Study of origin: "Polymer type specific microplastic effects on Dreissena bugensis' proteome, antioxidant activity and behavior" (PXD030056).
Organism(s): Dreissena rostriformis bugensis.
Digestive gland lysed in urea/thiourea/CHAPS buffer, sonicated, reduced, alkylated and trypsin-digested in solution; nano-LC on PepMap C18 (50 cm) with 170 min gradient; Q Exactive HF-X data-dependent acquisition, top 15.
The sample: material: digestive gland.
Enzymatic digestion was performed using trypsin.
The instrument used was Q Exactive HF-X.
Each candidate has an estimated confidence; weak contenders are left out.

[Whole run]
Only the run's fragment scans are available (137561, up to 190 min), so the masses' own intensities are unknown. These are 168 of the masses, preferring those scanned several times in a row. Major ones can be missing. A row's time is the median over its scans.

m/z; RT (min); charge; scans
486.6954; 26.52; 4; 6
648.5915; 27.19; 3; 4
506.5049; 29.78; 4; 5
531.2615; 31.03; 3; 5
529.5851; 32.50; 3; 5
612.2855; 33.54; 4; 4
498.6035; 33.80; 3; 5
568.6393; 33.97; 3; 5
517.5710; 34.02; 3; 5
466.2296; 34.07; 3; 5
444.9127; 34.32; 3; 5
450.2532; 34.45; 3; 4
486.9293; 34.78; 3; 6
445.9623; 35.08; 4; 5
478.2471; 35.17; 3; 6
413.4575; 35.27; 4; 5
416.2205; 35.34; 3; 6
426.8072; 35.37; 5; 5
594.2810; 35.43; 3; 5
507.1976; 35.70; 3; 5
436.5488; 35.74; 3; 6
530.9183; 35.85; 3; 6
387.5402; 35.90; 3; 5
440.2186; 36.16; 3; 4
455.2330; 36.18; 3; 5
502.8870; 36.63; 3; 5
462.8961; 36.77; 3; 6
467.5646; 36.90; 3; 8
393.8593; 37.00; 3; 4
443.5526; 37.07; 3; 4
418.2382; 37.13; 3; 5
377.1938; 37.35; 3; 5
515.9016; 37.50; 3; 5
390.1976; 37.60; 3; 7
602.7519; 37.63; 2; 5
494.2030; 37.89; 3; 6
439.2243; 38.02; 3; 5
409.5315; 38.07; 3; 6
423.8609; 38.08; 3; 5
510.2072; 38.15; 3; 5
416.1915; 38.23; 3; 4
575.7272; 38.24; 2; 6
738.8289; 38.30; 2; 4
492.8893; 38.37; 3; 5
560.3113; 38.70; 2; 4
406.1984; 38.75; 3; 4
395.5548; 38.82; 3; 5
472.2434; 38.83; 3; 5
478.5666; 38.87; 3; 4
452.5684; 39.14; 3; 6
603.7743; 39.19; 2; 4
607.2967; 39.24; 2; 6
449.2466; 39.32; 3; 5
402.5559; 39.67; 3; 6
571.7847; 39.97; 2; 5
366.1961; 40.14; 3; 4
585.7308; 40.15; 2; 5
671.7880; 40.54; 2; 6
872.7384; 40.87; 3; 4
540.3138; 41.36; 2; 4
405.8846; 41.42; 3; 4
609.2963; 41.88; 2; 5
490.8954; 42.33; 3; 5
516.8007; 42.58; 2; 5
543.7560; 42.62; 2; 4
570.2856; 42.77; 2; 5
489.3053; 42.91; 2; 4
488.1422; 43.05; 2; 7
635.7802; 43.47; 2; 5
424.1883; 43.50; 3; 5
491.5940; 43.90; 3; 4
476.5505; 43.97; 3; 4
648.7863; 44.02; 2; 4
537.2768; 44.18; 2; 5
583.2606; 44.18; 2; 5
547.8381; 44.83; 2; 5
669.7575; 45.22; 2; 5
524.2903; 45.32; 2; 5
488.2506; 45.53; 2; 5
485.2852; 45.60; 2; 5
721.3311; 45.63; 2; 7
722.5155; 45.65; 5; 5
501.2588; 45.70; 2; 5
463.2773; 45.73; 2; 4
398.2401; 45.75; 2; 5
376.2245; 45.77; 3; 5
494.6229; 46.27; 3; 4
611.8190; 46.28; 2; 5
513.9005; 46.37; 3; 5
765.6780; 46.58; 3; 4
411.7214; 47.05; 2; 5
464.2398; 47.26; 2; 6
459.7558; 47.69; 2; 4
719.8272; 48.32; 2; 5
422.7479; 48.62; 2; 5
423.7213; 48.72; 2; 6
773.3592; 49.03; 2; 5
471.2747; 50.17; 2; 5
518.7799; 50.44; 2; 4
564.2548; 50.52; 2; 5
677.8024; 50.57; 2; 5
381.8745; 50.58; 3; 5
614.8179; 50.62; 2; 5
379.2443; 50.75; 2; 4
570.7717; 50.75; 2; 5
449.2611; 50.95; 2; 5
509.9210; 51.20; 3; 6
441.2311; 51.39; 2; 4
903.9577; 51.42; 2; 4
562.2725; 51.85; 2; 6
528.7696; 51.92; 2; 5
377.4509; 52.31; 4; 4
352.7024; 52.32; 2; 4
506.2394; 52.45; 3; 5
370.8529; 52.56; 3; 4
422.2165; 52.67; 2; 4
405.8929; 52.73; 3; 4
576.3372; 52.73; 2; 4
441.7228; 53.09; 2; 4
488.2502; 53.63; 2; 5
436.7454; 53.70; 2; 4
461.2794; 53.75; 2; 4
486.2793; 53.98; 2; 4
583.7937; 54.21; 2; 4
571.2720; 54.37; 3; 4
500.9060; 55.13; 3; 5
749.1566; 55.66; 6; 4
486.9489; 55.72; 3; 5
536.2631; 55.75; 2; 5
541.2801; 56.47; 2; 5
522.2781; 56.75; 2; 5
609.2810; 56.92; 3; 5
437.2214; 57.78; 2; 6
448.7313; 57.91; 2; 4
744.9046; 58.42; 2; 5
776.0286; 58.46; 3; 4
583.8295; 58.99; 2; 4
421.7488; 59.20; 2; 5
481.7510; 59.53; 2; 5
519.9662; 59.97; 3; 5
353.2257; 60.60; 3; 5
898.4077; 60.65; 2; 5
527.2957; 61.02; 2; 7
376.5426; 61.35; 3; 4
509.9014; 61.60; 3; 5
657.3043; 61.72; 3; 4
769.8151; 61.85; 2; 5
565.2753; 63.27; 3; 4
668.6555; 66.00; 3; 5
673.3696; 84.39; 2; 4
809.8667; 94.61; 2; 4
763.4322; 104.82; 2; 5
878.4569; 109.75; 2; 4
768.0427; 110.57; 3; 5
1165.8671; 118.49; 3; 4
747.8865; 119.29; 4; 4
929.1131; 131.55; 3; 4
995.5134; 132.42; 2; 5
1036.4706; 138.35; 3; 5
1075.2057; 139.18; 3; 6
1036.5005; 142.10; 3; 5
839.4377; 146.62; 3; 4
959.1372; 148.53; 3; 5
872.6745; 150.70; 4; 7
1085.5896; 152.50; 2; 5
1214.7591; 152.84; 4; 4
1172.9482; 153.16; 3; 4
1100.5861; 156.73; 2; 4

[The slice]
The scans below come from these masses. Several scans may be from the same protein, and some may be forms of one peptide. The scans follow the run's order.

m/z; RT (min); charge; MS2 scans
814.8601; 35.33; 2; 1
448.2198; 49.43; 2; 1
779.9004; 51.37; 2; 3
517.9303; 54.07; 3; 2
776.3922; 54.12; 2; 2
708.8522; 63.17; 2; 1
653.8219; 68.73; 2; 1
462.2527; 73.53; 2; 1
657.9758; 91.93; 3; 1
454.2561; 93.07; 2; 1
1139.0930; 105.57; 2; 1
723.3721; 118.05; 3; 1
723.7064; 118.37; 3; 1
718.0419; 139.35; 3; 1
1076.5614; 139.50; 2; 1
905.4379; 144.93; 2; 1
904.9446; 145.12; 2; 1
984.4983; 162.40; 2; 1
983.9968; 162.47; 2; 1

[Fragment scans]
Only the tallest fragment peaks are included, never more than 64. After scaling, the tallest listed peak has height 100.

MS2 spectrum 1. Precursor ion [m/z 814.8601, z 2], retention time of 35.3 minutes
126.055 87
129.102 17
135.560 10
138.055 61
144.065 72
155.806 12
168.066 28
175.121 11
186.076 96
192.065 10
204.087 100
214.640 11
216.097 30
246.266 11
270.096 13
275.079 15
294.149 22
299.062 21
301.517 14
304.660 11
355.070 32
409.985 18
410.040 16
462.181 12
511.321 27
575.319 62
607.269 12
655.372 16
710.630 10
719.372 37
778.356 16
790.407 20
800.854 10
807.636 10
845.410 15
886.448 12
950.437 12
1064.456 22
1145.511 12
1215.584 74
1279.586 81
First choice: no confident match

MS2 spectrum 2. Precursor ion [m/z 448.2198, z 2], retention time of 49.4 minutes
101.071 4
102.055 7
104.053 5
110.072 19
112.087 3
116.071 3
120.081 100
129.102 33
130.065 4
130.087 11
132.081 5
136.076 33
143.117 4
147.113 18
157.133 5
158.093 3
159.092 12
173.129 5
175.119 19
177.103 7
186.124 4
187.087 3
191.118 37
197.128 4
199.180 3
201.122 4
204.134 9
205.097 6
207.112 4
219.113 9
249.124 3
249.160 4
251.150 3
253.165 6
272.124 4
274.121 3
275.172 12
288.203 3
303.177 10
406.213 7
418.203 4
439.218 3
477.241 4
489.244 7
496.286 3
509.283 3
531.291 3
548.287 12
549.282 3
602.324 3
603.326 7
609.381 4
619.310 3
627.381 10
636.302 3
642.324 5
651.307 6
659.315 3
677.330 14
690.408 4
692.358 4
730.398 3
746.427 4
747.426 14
First choice: AFEAAMAGK, probability 0.99
Protein: a variant or close relative of Dienelactone hydrolase domain-containing protein (DPMN_126088, A0A9D4JTM3, Dreissena polymorpha)
Assignments:
| m/z | ion |
|---|---|
| 147.11 | y1 |
| 204.13 | y2 |
| 275.17 | y3 |
| 406.21 | y4 |
| 548.29 | y6 |
| 677.33 | y7 |
| 219.11 | b2 |
| 129.10 | y1-H2O |
| 130.09 | y1-NH3 |
| 186.12 | y2-H2O |
| 659.32 | y7-H2O |
| 191.12 | a2 |
| 439.22 | prec-H2O++ |
| 272.12 | internal-EAA |
| 274.12 | internal-AAM |
| 102.06 | imm E |
| 104.05 | imm M |
| 120.08 | imm F |

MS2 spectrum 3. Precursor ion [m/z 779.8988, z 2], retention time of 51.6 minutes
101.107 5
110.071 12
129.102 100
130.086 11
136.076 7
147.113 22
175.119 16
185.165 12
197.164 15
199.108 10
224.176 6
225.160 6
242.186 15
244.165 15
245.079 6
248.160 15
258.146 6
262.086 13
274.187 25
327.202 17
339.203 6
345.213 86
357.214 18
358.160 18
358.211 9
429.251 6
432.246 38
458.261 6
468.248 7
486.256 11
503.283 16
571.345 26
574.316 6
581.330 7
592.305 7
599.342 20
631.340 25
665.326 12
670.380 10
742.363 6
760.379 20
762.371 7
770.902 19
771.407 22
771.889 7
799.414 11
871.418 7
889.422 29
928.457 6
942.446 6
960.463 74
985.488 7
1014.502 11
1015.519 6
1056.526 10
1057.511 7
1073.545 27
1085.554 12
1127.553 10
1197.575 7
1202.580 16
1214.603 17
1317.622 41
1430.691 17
First choice: IVNM(ox)ADQTQLANPK, probability 0.90
Protein: Innexin (inx, A0A9D4DL33, Dreissena polymorpha)
Assignments:
| m/z | ion |
|---|---|
| 147.11 | y1 |
| 244.17 | y2 |
| 358.21 | y3 |
| 429.25 | y4 |
| 670.38 | y6 |
| 1014.50 | y9 |
| 1085.55 | y10 |
| 327.20 | b3 |
| 889.42 | b8 |
| 129.10 | y1-H2O |
| 130.09 | y1-NH3 |
| 1214.60 | y11-H2O |
| 185.17 | a2 |
| 770.90 | prec-H2O++ |
| 101.11 | imm K |
| 771.41 | prec-H2O++ isotope |

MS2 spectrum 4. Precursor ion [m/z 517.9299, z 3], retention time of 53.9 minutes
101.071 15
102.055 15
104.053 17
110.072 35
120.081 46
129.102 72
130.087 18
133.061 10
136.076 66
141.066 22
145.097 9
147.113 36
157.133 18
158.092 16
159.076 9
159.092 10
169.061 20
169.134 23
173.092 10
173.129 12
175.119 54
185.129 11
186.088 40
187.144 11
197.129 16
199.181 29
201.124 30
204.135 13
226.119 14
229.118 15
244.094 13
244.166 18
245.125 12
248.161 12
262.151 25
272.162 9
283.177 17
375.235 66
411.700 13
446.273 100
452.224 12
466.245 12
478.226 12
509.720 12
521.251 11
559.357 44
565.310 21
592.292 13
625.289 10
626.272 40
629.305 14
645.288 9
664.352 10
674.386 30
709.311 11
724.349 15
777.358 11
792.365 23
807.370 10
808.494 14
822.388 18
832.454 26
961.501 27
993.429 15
First choice: ANYNKESADLALSR, probability 0.99
Protein: Dienelactone hydrolase domain-containing protein (DPMN_126088, A0A9D4JTM3, Dreissena polymorpha)
Assignments:
| m/z | ion |
|---|---|
| 175.12 | y1 |
| 262.15 | y2 |
| 375.24 | y3 |
| 446.27 | y4 |
| 559.36 | y5 |
| 674.39 | y6 |
| 832.45 | y8 |
| 961.50 | y9 |
| 186.09 | b2 |
| 807.37 | b7 |
| 993.43 | b9 |
| 245.13 | y2-NH3 |
| 169.06 | b2-NH3 |
| 158.09 | a2 |
| 272.16 | internal-ALS |
| 102.06 | imm E |
| 136.08 | imm Y |

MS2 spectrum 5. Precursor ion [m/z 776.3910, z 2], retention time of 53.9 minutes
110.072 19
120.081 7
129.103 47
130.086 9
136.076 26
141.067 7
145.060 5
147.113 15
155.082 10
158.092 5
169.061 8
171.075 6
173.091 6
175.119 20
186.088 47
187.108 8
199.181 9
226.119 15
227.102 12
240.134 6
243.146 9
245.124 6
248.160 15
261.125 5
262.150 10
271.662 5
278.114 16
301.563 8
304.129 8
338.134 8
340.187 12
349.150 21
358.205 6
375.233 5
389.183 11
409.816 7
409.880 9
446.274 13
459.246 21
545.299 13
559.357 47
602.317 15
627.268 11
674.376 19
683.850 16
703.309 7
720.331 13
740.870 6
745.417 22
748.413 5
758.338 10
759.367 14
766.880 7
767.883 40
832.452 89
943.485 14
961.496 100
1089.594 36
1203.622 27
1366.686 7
Same neutral mass as scan 4, in a different charge state and at about the same time. Recurring here: scan 4's y1, y2, y3, y4, y5, y6, y8 and y9.
First choice: ANYNKESADLALSR, probability 0.99
Protein: Dienelactone hydrolase domain-containing protein (DPMN_126088, A0A9D4JTM3, Dreissena polymorpha)
Assignments:
| m/z | ion |
|---|---|
| 175.12 | y1 |
| 262.15 | y2 |
| 375.23 | y3 |
| 446.27 | y4 |
| 559.36 | y5 |
| 674.38 | y6 |
| 745.42 | y7 |
| 832.45 | y8 |
| 961.50 | y9 |
| 1089.59 | y10 |
| 545.30 | y10++ |
| 1203.62 | y11 |
| 602.32 | y11++ |
| 1366.69 | y12 |
| 683.85 | y12++ |
| 740.87 | y13++ |
| 186.09 | b2 |
| 349.15 | b3 |
| 720.33 | b6 |
| 245.12 | y2-NH3 |
| 358.21 | y3-NH3 |
| 943.49 | y9-H2O |
| 169.06 | b2-NH3 |
| 703.31 | b6-NH3 |
| 158.09 | a2 |
| 767.88 | prec-NH3++ |
| 243.15 | internal-NK |
| 278.11 | internal-NY |
| 136.08 | imm Y |

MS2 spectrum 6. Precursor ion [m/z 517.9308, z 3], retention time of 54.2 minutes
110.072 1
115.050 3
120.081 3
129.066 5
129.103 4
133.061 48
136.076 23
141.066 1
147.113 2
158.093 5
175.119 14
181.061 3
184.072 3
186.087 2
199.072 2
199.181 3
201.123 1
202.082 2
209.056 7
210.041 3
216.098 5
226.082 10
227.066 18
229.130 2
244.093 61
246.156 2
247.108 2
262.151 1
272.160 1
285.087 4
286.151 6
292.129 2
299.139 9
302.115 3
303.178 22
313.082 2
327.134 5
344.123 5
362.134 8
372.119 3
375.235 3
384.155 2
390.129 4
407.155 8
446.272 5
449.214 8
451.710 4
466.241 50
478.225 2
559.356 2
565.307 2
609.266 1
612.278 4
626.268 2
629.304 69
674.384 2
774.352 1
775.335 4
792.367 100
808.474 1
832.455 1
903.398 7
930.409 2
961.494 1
The same precursor as scan 4 and at about the same time. The peaks in common include scan 4's y1, y2, y3, y4, y5, y6, y8 and y9.
First choice: ANYNKESADLALSR, probability 0.90
Protein: Dienelactone hydrolase domain-containing protein (DPMN_126088, A0A9D4JTM3, Dreissena polymorpha)
Assignments:
| m/z | ion |
|---|---|
| 175.12 | y1 |
| 262.15 | y2 |
| 375.24 | y3 |
| 446.27 | y4 |
| 559.36 | y5 |
| 674.38 | y6 |
| 832.46 | y8 |
| 961.49 | y9 |
| 186.09 | b2 |
| 158.09 | a2 |
| 136.08 | imm Y |

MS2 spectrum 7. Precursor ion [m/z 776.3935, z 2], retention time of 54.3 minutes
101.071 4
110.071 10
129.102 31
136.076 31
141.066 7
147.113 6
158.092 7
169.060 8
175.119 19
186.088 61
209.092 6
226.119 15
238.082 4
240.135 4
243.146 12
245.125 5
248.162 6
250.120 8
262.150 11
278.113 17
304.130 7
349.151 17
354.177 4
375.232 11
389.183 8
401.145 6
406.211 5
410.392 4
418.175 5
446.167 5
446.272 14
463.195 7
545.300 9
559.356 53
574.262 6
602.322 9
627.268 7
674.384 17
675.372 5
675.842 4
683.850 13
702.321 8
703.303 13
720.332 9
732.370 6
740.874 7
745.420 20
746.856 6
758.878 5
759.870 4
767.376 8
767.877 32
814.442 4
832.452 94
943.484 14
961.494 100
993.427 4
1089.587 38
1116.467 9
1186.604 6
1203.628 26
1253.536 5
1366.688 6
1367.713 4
Same neutral mass as scan 6, at another charge and at about the same time. The peaks in common include that scan's y1, y2, y3, y4, y5, y6, y8 and y9.
First choice: ANYNKESADLALSR, probability 0.99
Protein: Dienelactone hydrolase domain-containing protein (DPMN_126088, A0A9D4JTM3, Dreissena polymorpha)
Assignments:
| m/z | ion |
|---|---|
| 175.12 | y1 |
| 262.15 | y2 |
| 375.23 | y3 |
| 446.27 | y4 |
| 559.36 | y5 |
| 674.38 | y6 |
| 745.42 | y7 |
| 832.45 | y8 |
| 961.49 | y9 |
| 1089.59 | y10 |
| 545.30 | y10++ |
| 1203.63 | y11 |
| 602.32 | y11++ |
| 1366.69 | y12 |
| 683.85 | y12++ |
| 740.87 | y13++ |
| 186.09 | b2 |
| 349.15 | b3 |
| 463.20 | b4 |
| 720.33 | b6 |
| 993.43 | b9 |
| 245.13 | y2-NH3 |
| 814.44 | y8-H2O |
| 943.48 | y9-H2O |
| 1186.60 | y11-NH3 |
| 169.06 | b2-NH3 |
| 446.17 | b4-NH3 |
| 574.26 | b5-NH3 |
| 702.32 | b6-H2O |
| 703.30 | b6-NH3 |
| 158.09 | a2 |
| 767.88 | prec-NH3++ |
| 243.15 | internal-NK |
| 250.12 | internal-NY-CO |
| 278.11 | internal-NY |
| 406.21 | internal-YNK |
| 136.08 | imm Y |

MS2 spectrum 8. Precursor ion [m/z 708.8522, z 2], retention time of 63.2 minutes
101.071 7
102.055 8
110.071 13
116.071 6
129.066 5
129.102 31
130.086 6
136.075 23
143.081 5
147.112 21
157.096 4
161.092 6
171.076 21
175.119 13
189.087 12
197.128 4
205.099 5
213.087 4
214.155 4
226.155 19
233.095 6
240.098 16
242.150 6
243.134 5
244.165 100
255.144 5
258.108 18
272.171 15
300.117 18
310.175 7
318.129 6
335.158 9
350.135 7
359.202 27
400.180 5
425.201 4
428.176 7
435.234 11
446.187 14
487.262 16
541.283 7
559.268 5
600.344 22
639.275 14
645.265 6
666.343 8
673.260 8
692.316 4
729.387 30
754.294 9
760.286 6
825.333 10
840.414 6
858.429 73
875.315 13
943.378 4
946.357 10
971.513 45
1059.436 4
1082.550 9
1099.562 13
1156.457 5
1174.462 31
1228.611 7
First choice: STEQIEELQSPR, probability 0.75
Assignments:
| m/z | ion |
|---|---|
| 175.12 | y1 |
| 272.17 | y2 |
| 359.20 | y3 |
| 487.26 | y4 |
| 600.34 | y5 |
| 729.39 | y6 |
| 858.43 | y7 |
| 971.51 | y8 |
| 1099.56 | y9 |
| 1228.61 | y10 |
| 189.09 | b2 |
| 318.13 | b3 |
| 446.19 | b4 |
| 559.27 | b5 |
| 255.14 | y2-NH3 |
| 840.41 | y7-H2O |
| 1082.55 | y9-NH3 |
| 541.28 | y9-H2O++ |
| 171.08 | b2-H2O |
| 300.12 | b3-H2O |
| 428.18 | b4-H2O |
| 161.09 | a2 |
| 214.16 | internal-QI-CO |
| 240.10 | internal-EQ-H2O |
| 242.15 | internal-QI |
| 243.13 | internal-IE |
| 258.11 | internal-EQ |
| 101.07 | imm Q |
| 102.06 | imm E |

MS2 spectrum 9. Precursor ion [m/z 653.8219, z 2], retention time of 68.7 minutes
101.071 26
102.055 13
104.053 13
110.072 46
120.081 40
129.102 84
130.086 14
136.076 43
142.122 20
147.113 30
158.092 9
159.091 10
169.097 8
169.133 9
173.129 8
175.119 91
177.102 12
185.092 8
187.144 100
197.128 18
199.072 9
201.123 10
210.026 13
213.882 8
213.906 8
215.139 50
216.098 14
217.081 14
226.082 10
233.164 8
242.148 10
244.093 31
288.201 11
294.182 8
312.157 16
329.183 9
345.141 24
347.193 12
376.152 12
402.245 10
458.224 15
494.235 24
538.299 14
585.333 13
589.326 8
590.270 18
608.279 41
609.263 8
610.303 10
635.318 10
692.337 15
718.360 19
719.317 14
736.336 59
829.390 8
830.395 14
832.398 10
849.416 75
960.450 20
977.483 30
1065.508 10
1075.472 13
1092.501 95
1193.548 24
First choice: ITDQLQNGFDR, probability 0.99
Protein: Innexin (inx, A0A9D4DL33, Dreissena polymorpha)
Assignments:
| m/z | ion |
|---|---|
| 175.12 | y1 |
| 494.24 | y4 |
| 608.28 | y5 |
| 736.34 | y6 |
| 849.42 | y7 |
| 977.48 | y8 |
| 1092.50 | y9 |
| 1193.55 | y10 |
| 215.14 | b2 |
| 458.22 | b4 |
| 158.09 | y1-NH3 |
| 590.27 | y5-H2O |
| 719.32 | y6-NH3 |
| 832.40 | y7-NH3 |
| 960.45 | y8-NH3 |
| 1075.47 | y9-NH3 |
| 197.13 | b2-H2O |
| 312.16 | b3-H2O |
| 187.14 | a2 |
| 199.07 | internal-TD-H2O |
| 216.10 | internal-DQ-CO |
| 217.08 | internal-TD |
| 242.15 | internal-QL |
| 244.09 | internal-DQ |
| 345.14 | internal-TDQ |
| 101.07 | imm Q |
| 120.08 | imm F |

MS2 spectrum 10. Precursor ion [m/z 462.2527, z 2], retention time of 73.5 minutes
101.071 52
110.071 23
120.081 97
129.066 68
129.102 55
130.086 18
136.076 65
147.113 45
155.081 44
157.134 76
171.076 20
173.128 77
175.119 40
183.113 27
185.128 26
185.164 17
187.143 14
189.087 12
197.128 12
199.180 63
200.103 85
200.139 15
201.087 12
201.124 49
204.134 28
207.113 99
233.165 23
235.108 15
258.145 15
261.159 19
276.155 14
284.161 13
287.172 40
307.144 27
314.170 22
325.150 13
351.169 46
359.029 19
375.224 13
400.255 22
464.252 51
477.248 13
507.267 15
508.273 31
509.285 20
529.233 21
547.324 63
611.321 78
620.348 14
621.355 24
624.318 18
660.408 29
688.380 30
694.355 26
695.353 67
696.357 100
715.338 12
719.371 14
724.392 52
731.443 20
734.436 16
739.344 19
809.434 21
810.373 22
First choice: GAALFLM(ox)GK, probability 0.99
Protein: Dienelactone hydrolase domain-containing protein (DPMN_126088, A0A9D4JTM3, Dreissena polymorpha)
Assignments:
| m/z | ion |
|---|---|
| 147.11 | y1 |
| 204.13 | y2 |
| 351.17 | y3 |
| 464.25 | y4 |
| 611.32 | y5 |
| 129.07 | b2 |
| 200.10 | b3 |
| 129.10 | y1-H2O |
| 130.09 | y1-NH3 |
| 287.17 | y3-CH4SO |
| 400.26 | y4-CH4SO |
| 547.32 | y5-CH4SO |
| 660.41 | y6-CH4SO |
| 731.44 | y7-CH4SO |
| 101.07 | a2 |
| 120.08 | imm F |

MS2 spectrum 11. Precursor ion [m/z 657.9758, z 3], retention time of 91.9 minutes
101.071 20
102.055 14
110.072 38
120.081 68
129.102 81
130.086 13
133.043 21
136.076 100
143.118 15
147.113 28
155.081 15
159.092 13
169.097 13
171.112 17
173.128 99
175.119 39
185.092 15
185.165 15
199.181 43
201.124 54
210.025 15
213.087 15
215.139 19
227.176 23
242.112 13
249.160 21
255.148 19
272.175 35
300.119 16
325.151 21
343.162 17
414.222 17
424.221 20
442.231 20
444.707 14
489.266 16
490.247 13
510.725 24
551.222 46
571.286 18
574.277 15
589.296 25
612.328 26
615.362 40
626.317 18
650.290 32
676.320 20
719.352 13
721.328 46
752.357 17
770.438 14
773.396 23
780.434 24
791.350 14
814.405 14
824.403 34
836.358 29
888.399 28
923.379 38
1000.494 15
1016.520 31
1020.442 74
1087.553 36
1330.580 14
First choice: no peptide assigned

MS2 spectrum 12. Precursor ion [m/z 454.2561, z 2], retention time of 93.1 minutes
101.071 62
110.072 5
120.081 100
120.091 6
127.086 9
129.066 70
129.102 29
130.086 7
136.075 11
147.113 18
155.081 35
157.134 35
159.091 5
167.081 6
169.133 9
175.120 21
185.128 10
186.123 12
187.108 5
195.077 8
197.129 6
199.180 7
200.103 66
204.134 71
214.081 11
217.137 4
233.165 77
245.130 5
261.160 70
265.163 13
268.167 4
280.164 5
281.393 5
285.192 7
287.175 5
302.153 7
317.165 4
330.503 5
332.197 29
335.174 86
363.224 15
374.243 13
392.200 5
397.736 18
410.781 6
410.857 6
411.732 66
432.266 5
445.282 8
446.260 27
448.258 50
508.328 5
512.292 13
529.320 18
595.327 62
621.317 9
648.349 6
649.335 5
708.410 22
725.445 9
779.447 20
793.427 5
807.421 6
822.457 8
Relative to scan 10, the neutral mass is about 15.99 Da lighter. Recurring here: that scan's b2, b3, y1 and y2. Shifted by that mass: scan 10's y3 to 335.17, y4 to 448.26, y5 to 595.33.
First choice: GAALFLMGK, probability 0.99
Protein: Dienelactone hydrolase domain-containing protein (DPMN_126088, A0A9D4JTM3, Dreissena polymorpha)
Assignments:
| m/z | ion |
|---|---|
| 147.11 | y1 |
| 204.13 | y2 |
| 335.17 | y3 |
| 448.26 | y4 |
| 595.33 | y5 |
| 708.41 | y6 |
| 779.45 | y7 |
| 129.07 | b2 |
| 200.10 | b3 |
| 129.10 | y1-H2O |
| 130.09 | y1-NH3 |
| 186.12 | y2-H2O |
| 187.11 | y2-NH3 |
| 317.17 | y3-H2O |
| 101.07 | a2 |
| 157.13 | internal-AL-CO |
| 185.13 | internal-AL |
| 217.14 | internal-LM-CO |
| 233.17 | internal-LF-CO |
| 245.13 | internal-LM |
| 261.16 | internal-LF |
| 302.15 | internal-LMG |
| 332.20 | internal-ALF |
| 374.24 | internal-LFL |
| 392.20 | internal-FLM |
| 445.28 | internal-ALFL |
| 120.08 | imm F |

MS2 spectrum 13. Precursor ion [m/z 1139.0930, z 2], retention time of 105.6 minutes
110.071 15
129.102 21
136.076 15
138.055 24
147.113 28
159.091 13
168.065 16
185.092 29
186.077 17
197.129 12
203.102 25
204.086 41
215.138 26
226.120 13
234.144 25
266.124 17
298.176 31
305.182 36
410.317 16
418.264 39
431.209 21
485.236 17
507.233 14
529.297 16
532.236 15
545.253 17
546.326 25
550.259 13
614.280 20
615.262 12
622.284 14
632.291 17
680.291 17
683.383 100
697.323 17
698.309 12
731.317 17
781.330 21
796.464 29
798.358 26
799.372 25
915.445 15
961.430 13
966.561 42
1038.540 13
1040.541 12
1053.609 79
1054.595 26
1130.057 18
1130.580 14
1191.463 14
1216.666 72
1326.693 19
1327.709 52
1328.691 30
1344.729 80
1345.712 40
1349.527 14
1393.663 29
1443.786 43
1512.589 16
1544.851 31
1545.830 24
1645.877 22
First choice: no peptide assigned

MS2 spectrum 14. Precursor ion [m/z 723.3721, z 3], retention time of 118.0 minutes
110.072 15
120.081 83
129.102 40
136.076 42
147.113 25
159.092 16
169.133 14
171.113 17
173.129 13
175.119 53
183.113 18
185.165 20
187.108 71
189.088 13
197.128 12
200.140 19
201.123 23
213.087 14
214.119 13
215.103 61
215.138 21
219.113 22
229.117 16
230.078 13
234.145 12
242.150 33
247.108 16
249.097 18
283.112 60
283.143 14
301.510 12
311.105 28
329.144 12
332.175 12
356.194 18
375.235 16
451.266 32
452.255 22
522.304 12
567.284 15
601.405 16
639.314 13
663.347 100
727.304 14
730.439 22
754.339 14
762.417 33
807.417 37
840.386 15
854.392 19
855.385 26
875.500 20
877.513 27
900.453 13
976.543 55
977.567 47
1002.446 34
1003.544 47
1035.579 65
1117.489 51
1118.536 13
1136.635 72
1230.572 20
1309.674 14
First choice: GKELAEM(ox)GNFVTLVPDLYR, probability 0.90
Protein: Dienelactone hydrolase domain-containing protein (DPMN_126088, A0A9D4JTM3, Dreissena polymorpha)
Assignments:
| m/z | ion |
|---|---|
| 175.12 | y1 |
| 451.27 | y3 |
| 663.35 | y5 |
| 332.18 | y5++ |
| 762.42 | y6 |
| 875.50 | y7 |
| 976.54 | y8 |
| 120.08 | imm F |
| 136.08 | imm Y |

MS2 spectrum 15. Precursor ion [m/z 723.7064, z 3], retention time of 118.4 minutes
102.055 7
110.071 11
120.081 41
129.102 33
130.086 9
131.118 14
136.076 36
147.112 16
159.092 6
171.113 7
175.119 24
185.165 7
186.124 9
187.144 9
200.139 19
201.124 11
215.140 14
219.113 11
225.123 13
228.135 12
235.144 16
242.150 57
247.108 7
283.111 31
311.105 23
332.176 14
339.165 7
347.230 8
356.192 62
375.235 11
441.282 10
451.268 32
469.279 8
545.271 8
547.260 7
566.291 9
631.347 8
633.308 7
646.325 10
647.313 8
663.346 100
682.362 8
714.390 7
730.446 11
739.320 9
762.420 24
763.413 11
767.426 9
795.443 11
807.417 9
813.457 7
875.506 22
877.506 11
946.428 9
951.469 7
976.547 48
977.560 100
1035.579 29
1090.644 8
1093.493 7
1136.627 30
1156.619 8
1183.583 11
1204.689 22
First choice: GKELAEM(ox)GNFVTLVPDLYR picked at isotope +1, probability 0.99
Protein: Dienelactone hydrolase domain-containing protein (DPMN_126088, A0A9D4JTM3, Dreissena polymorpha)
Assignments:
| m/z | ion |
|---|---|
| 175.12 | y1 |
| 451.27 | y3 |
| 566.29 | y4 |
| 663.35 | y5 |
| 332.18 | y5++ |
| 762.42 | y6 |
| 875.51 | y7 |
| 976.55 | y8 |
| 186.12 | b2 |
| 946.43 | b9 |
| 1093.49 | b10 |
| 547.26 | b10++ |
| 647.31 | b12++ |
| 646.33 | y5-NH3 |
| 1204.69 | y10-H2O |
| 102.06 | imm E |
| 120.08 | imm F |
| 136.08 | imm Y |

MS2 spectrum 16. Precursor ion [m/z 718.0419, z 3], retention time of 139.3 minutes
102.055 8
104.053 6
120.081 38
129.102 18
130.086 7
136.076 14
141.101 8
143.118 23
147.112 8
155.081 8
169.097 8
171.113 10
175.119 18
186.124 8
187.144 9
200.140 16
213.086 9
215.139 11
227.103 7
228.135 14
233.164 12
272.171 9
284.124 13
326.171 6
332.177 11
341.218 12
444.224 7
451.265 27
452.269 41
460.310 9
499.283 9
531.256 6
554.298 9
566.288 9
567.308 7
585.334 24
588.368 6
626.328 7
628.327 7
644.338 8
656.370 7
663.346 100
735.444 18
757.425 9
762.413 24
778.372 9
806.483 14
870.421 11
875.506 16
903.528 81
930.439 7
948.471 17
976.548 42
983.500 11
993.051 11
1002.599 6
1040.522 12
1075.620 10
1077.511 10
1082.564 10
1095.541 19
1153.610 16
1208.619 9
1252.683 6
Relative to scan 14, this peptide measures about 15.99 Da lighter. Shared peaks include scan 14's y1, y3, y5, y5++, y6, y7 and y8.
First choice: GKELAEMGNFVTLVPDLYR, probability 0.99
Protein: Dienelactone hydrolase domain-containing protein (DPMN_126088, A0A9D4JTM3, Dreissena polymorpha)
Assignments:
| m/z | ion |
|---|---|
| 175.12 | y1 |
| 451.27 | y3 |
| 566.29 | y4 |
| 663.35 | y5 |
| 332.18 | y5++ |
| 762.41 | y6 |
| 875.51 | y7 |
| 976.55 | y8 |
| 1075.62 | y9 |
| 186.12 | b2 |
| 499.28 | b5 |
| 628.33 | b6 |
| 930.44 | b9 |
| 1077.51 | b10 |
| 169.10 | b2-NH3 |
| 326.17 | internal-PDL |
| 102.06 | imm E |
| 104.05 | imm M |
| 120.08 | imm F |
| 136.08 | imm Y |

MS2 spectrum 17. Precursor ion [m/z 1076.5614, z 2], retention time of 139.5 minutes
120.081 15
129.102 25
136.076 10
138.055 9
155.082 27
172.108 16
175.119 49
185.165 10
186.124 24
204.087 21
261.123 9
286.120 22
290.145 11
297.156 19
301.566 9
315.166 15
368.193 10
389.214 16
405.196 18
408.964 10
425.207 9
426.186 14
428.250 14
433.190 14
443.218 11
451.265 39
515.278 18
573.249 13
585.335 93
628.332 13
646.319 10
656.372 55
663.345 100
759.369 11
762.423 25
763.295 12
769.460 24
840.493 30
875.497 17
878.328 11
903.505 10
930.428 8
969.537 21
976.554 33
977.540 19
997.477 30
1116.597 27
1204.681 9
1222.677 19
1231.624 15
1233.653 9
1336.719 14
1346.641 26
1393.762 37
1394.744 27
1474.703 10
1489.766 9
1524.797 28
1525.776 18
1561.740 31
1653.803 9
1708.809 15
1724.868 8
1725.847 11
The same neutral mass as scan 16, at another charge and at about the same time. Recurring here: that scan's b6, b9, y1, y3, y5, y6, y7 and y8.
First choice: GKELAEMGNFVTLVPDLYR, probability 0.99
Protein: Dienelactone hydrolase domain-containing protein (DPMN_126088, A0A9D4JTM3, Dreissena polymorpha)
Assignments:
| m/z | ion |
|---|---|
| 175.12 | y1 |
| 451.27 | y3 |
| 663.35 | y5 |
| 762.42 | y6 |
| 875.50 | y7 |
| 976.55 | y8 |
| 1222.68 | y10 |
| 1336.72 | y11 |
| 1393.76 | y12 |
| 1524.80 | y13 |
| 1653.80 | y14 |
| 1724.87 | y15 |
| 186.12 | b2 |
| 315.17 | b3 |
| 428.25 | b4 |
| 628.33 | b6 |
| 759.37 | b7 |
| 930.43 | b9 |
| 1489.77 | b14 |
| 646.32 | y5-NH3 |
| 1204.68 | y10-H2O |
| 297.16 | b3-H2O |
| 120.08 | imm F |
| 136.08 | imm Y |

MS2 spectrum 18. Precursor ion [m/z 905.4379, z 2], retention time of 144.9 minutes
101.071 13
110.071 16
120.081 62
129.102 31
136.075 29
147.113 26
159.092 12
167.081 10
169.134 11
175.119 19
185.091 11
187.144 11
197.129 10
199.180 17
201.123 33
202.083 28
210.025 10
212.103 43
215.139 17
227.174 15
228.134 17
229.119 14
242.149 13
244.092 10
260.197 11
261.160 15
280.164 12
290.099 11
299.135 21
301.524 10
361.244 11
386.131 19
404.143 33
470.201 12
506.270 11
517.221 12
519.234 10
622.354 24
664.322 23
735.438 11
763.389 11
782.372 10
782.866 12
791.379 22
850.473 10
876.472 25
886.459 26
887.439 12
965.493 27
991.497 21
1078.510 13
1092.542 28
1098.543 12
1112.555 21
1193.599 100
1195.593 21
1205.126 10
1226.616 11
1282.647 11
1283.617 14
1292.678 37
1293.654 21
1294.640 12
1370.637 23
First choice: NSSDLVTTDLVTAMWR picked at isotope +1, probability 0.90
Protein: Innexin (inx, A0A9D4DL33, Dreissena polymorpha)
Assignments:
| m/z | ion |
|---|---|
| 175.12 | y1 |
| 664.32 | y5 |
| 763.39 | y6 |
| 876.47 | y7 |
| 991.50 | y8 |
| 1092.54 | y9 |
| 1193.60 | y10 |
| 1292.68 | y11 |
| 202.08 | b2 |
| 404.14 | b4 |
| 517.22 | b5 |
| 386.13 | b4-H2O |
| 290.10 | internal-SSD |
| 159.09 | imm W |

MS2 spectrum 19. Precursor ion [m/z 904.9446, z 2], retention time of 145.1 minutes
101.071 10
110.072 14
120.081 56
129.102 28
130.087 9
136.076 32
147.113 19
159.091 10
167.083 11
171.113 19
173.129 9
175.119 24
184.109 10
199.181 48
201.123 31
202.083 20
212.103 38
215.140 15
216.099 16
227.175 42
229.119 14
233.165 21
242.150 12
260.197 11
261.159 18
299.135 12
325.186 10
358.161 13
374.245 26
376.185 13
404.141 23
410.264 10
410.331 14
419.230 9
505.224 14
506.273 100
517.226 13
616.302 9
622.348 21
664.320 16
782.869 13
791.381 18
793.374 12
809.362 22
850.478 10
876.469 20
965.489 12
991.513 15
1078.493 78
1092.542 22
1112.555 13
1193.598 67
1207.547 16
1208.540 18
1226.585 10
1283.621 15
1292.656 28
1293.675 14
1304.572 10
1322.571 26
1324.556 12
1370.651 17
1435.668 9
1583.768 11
First choice: NSSDLVTTDLVTAMWR, probability 0.99
Protein: Innexin (inx, A0A9D4DL33, Dreissena polymorpha)
Assignments:
| m/z | ion |
|---|---|
| 175.12 | y1 |
| 664.32 | y5 |
| 876.47 | y7 |
| 991.51 | y8 |
| 1092.54 | y9 |
| 1193.60 | y10 |
| 1292.66 | y11 |
| 202.08 | b2 |
| 404.14 | b4 |
| 517.23 | b5 |
| 616.30 | b6 |
| 159.09 | imm W |
Likely interfering peptide: IIFLDEPTAGMDPFSR (2+, m/z 904.95): b2 227.18, b3 374.25, y4 506.27, y7 809.36, y10 1078.49, y11 1207.55, y12 1322.57

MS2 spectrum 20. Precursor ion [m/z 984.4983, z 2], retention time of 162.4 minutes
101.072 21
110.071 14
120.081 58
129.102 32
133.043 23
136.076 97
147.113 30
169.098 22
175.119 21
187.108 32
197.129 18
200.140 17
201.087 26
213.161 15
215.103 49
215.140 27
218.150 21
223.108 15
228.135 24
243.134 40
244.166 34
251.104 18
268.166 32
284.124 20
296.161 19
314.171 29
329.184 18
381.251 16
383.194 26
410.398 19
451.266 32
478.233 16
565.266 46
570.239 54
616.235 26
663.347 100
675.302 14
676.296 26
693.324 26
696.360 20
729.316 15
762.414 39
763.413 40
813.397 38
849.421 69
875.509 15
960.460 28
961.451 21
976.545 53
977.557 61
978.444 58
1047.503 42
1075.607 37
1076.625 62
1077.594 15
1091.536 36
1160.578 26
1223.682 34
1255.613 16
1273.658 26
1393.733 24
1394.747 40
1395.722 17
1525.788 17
Against scan 16, this peptide measures about 184.12 Da lighter. Recurring here: scan 16's y1, y3, y5, y6, y7, y8 and y9.
First choice: ELAEMGN(deam)FVTLVPDLYR, probability 0.55; ELAEMGNFVTLVPDLYR picked at isotope +1, probability 0.35
Either deamidation, or the instrument picked a heavier isotope.
Protein: Dienelactone hydrolase domain-containing protein (DPMN_126088, A0A9D4JTM3, Dreissena polymorpha)
Assignments, assuming the first:
| m/z | ion |
|---|---|
| 175.12 | y1 |
| 451.27 | y3 |
| 663.35 | y5 |
| 762.41 | y6 |
| 875.51 | y7 |
| 976.55 | y8 |
| 1075.61 | y9 |
| 1394.75 | y12 |
| 1525.79 | y13 |
| 243.13 | b2 |
| 314.17 | b3 |
| 296.16 | b3-H2O |
| 215.14 | a2 |
| 120.08 | imm F |
| 136.08 | imm Y |
| 977.56 | y8 isotope |

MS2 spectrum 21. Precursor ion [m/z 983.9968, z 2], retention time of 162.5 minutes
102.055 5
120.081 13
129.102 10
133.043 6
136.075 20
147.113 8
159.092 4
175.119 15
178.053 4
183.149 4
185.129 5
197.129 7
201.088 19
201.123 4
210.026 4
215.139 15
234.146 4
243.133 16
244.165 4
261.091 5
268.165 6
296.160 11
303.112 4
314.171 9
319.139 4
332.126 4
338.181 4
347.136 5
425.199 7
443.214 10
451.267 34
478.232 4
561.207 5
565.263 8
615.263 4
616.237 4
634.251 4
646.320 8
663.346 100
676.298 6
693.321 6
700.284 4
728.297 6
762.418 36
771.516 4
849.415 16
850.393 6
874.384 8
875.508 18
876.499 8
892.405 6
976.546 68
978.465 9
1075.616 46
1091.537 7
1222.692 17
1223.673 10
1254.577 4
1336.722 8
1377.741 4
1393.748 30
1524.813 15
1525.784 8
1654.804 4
Relative to scan 16, the neutral mass is about 185.12 Da lighter. Recurring here: scan 16's y1, y3, y5, y6, y7, y8 and y9. Moved by the same mass: that scan's b6 to 443.21 (b4 here).
First choice: ELAEMGNFVTLVPDLYR, probability 0.99
Protein: Dienelactone hydrolase domain-containing protein (DPMN_126088, A0A9D4JTM3, Dreissena polymorpha)
Assignments:
| m/z | ion |
|---|---|
| 175.12 | y1 |
| 338.18 | y2 |
| 451.27 | y3 |
| 663.35 | y5 |
| 762.42 | y6 |
| 875.51 | y7 |
| 976.55 | y8 |
| 1075.62 | y9 |
| 1222.69 | y10 |
| 1336.72 | y11 |
| 1393.75 | y12 |
| 243.13 | b2 |
| 314.17 | b3 |
| 443.21 | b4 |
| 646.32 | y5-NH3 |
| 296.16 | b3-H2O |
| 425.20 | b4-H2O |
| 728.30 | b7-NH3 |
| 874.38 | b8-H2O |
| 102.06 | a1 |
| 215.14 | a2 |
| 185.13 | internal-LA |
| 197.13 | internal-VP |
| 201.09 | internal-AE |
| 201.12 | internal-VT |
| 261.09 | internal-EM |
| 303.11 | internal-MGN |
| 319.14 | internal-GNF |
| 332.13 | internal-AEM |
| 120.08 | imm F |
| 136.08 | imm Y |

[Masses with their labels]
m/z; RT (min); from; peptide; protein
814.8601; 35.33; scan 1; unassigned; -
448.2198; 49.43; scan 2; AFEAAMAGK; a variant or close relative of Dienelactone hydrolase domain-containing protein (A0A9D4JTM3)
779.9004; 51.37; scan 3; IVNM(ox)ADQTQLANPK; inx
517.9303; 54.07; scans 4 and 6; ANYNKESADLALSR; Dienelactone hydrolase domain-containing protein (A0A9D4JTM3)
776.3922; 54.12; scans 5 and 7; ANYNKESADLALSR; Dienelactone hydrolase domain-containing protein (A0A9D4JTM3)
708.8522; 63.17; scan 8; STEQIEELQSPR (uncertain); -
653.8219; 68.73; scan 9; ITDQLQNGFDR; inx
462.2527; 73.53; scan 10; GAALFLM(ox)GK; Dienelactone hydrolase domain-containing protein (A0A9D4JTM3)
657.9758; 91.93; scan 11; unassigned; -
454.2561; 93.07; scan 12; GAALFLMGK; Dienelactone hydrolase domain-containing protein (A0A9D4JTM3)
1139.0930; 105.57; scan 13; unassigned; -
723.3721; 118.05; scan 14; GKELAEM(ox)GNFVTLVPDLYR; Dienelactone hydrolase domain-containing protein (A0A9D4JTM3)
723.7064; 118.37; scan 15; GKELAEM(ox)GNFVTLVPDLYR picked at isotope +1; Dienelactone hydrolase domain-containing protein (A0A9D4JTM3)
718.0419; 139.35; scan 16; GKELAEMGNFVTLVPDLYR; Dienelactone hydrolase domain-containing protein (A0A9D4JTM3)
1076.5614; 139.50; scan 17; GKELAEMGNFVTLVPDLYR; Dienelactone hydrolase domain-containing protein (A0A9D4JTM3)
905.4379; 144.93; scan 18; NSSDLVTTDLVTAMWR picked at isotope +1; inx
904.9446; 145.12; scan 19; NSSDLVTTDLVTAMWR; inx
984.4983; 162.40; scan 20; ELAEMGN(deam)FVTLVPDLYR (uncertain); Dienelactone hydrolase domain-containing protein (A0A9D4JTM3)
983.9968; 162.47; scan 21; ELAEMGNFVTLVPDLYR; Dienelactone hydrolase domain-containing protein (A0A9D4JTM3)

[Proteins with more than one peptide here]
- Scans 2, 4, 5, 6, 7, 10, 12, 14, 15, 16, 17, 20 and 21: 5 peptides of Dienelactone hydrolase domain-containing protein (DPMN_126088, A0A9D4JTM3, Dreissena polymorpha) or of its close relatives.
- Scans 3, 9, 18 and 19: 3 peptides of Innexin (inx, A0A9D4DL33, Dreissena polymorpha). These scans cover residues 111-124, 304-314 and 339-354 of its 389 residues.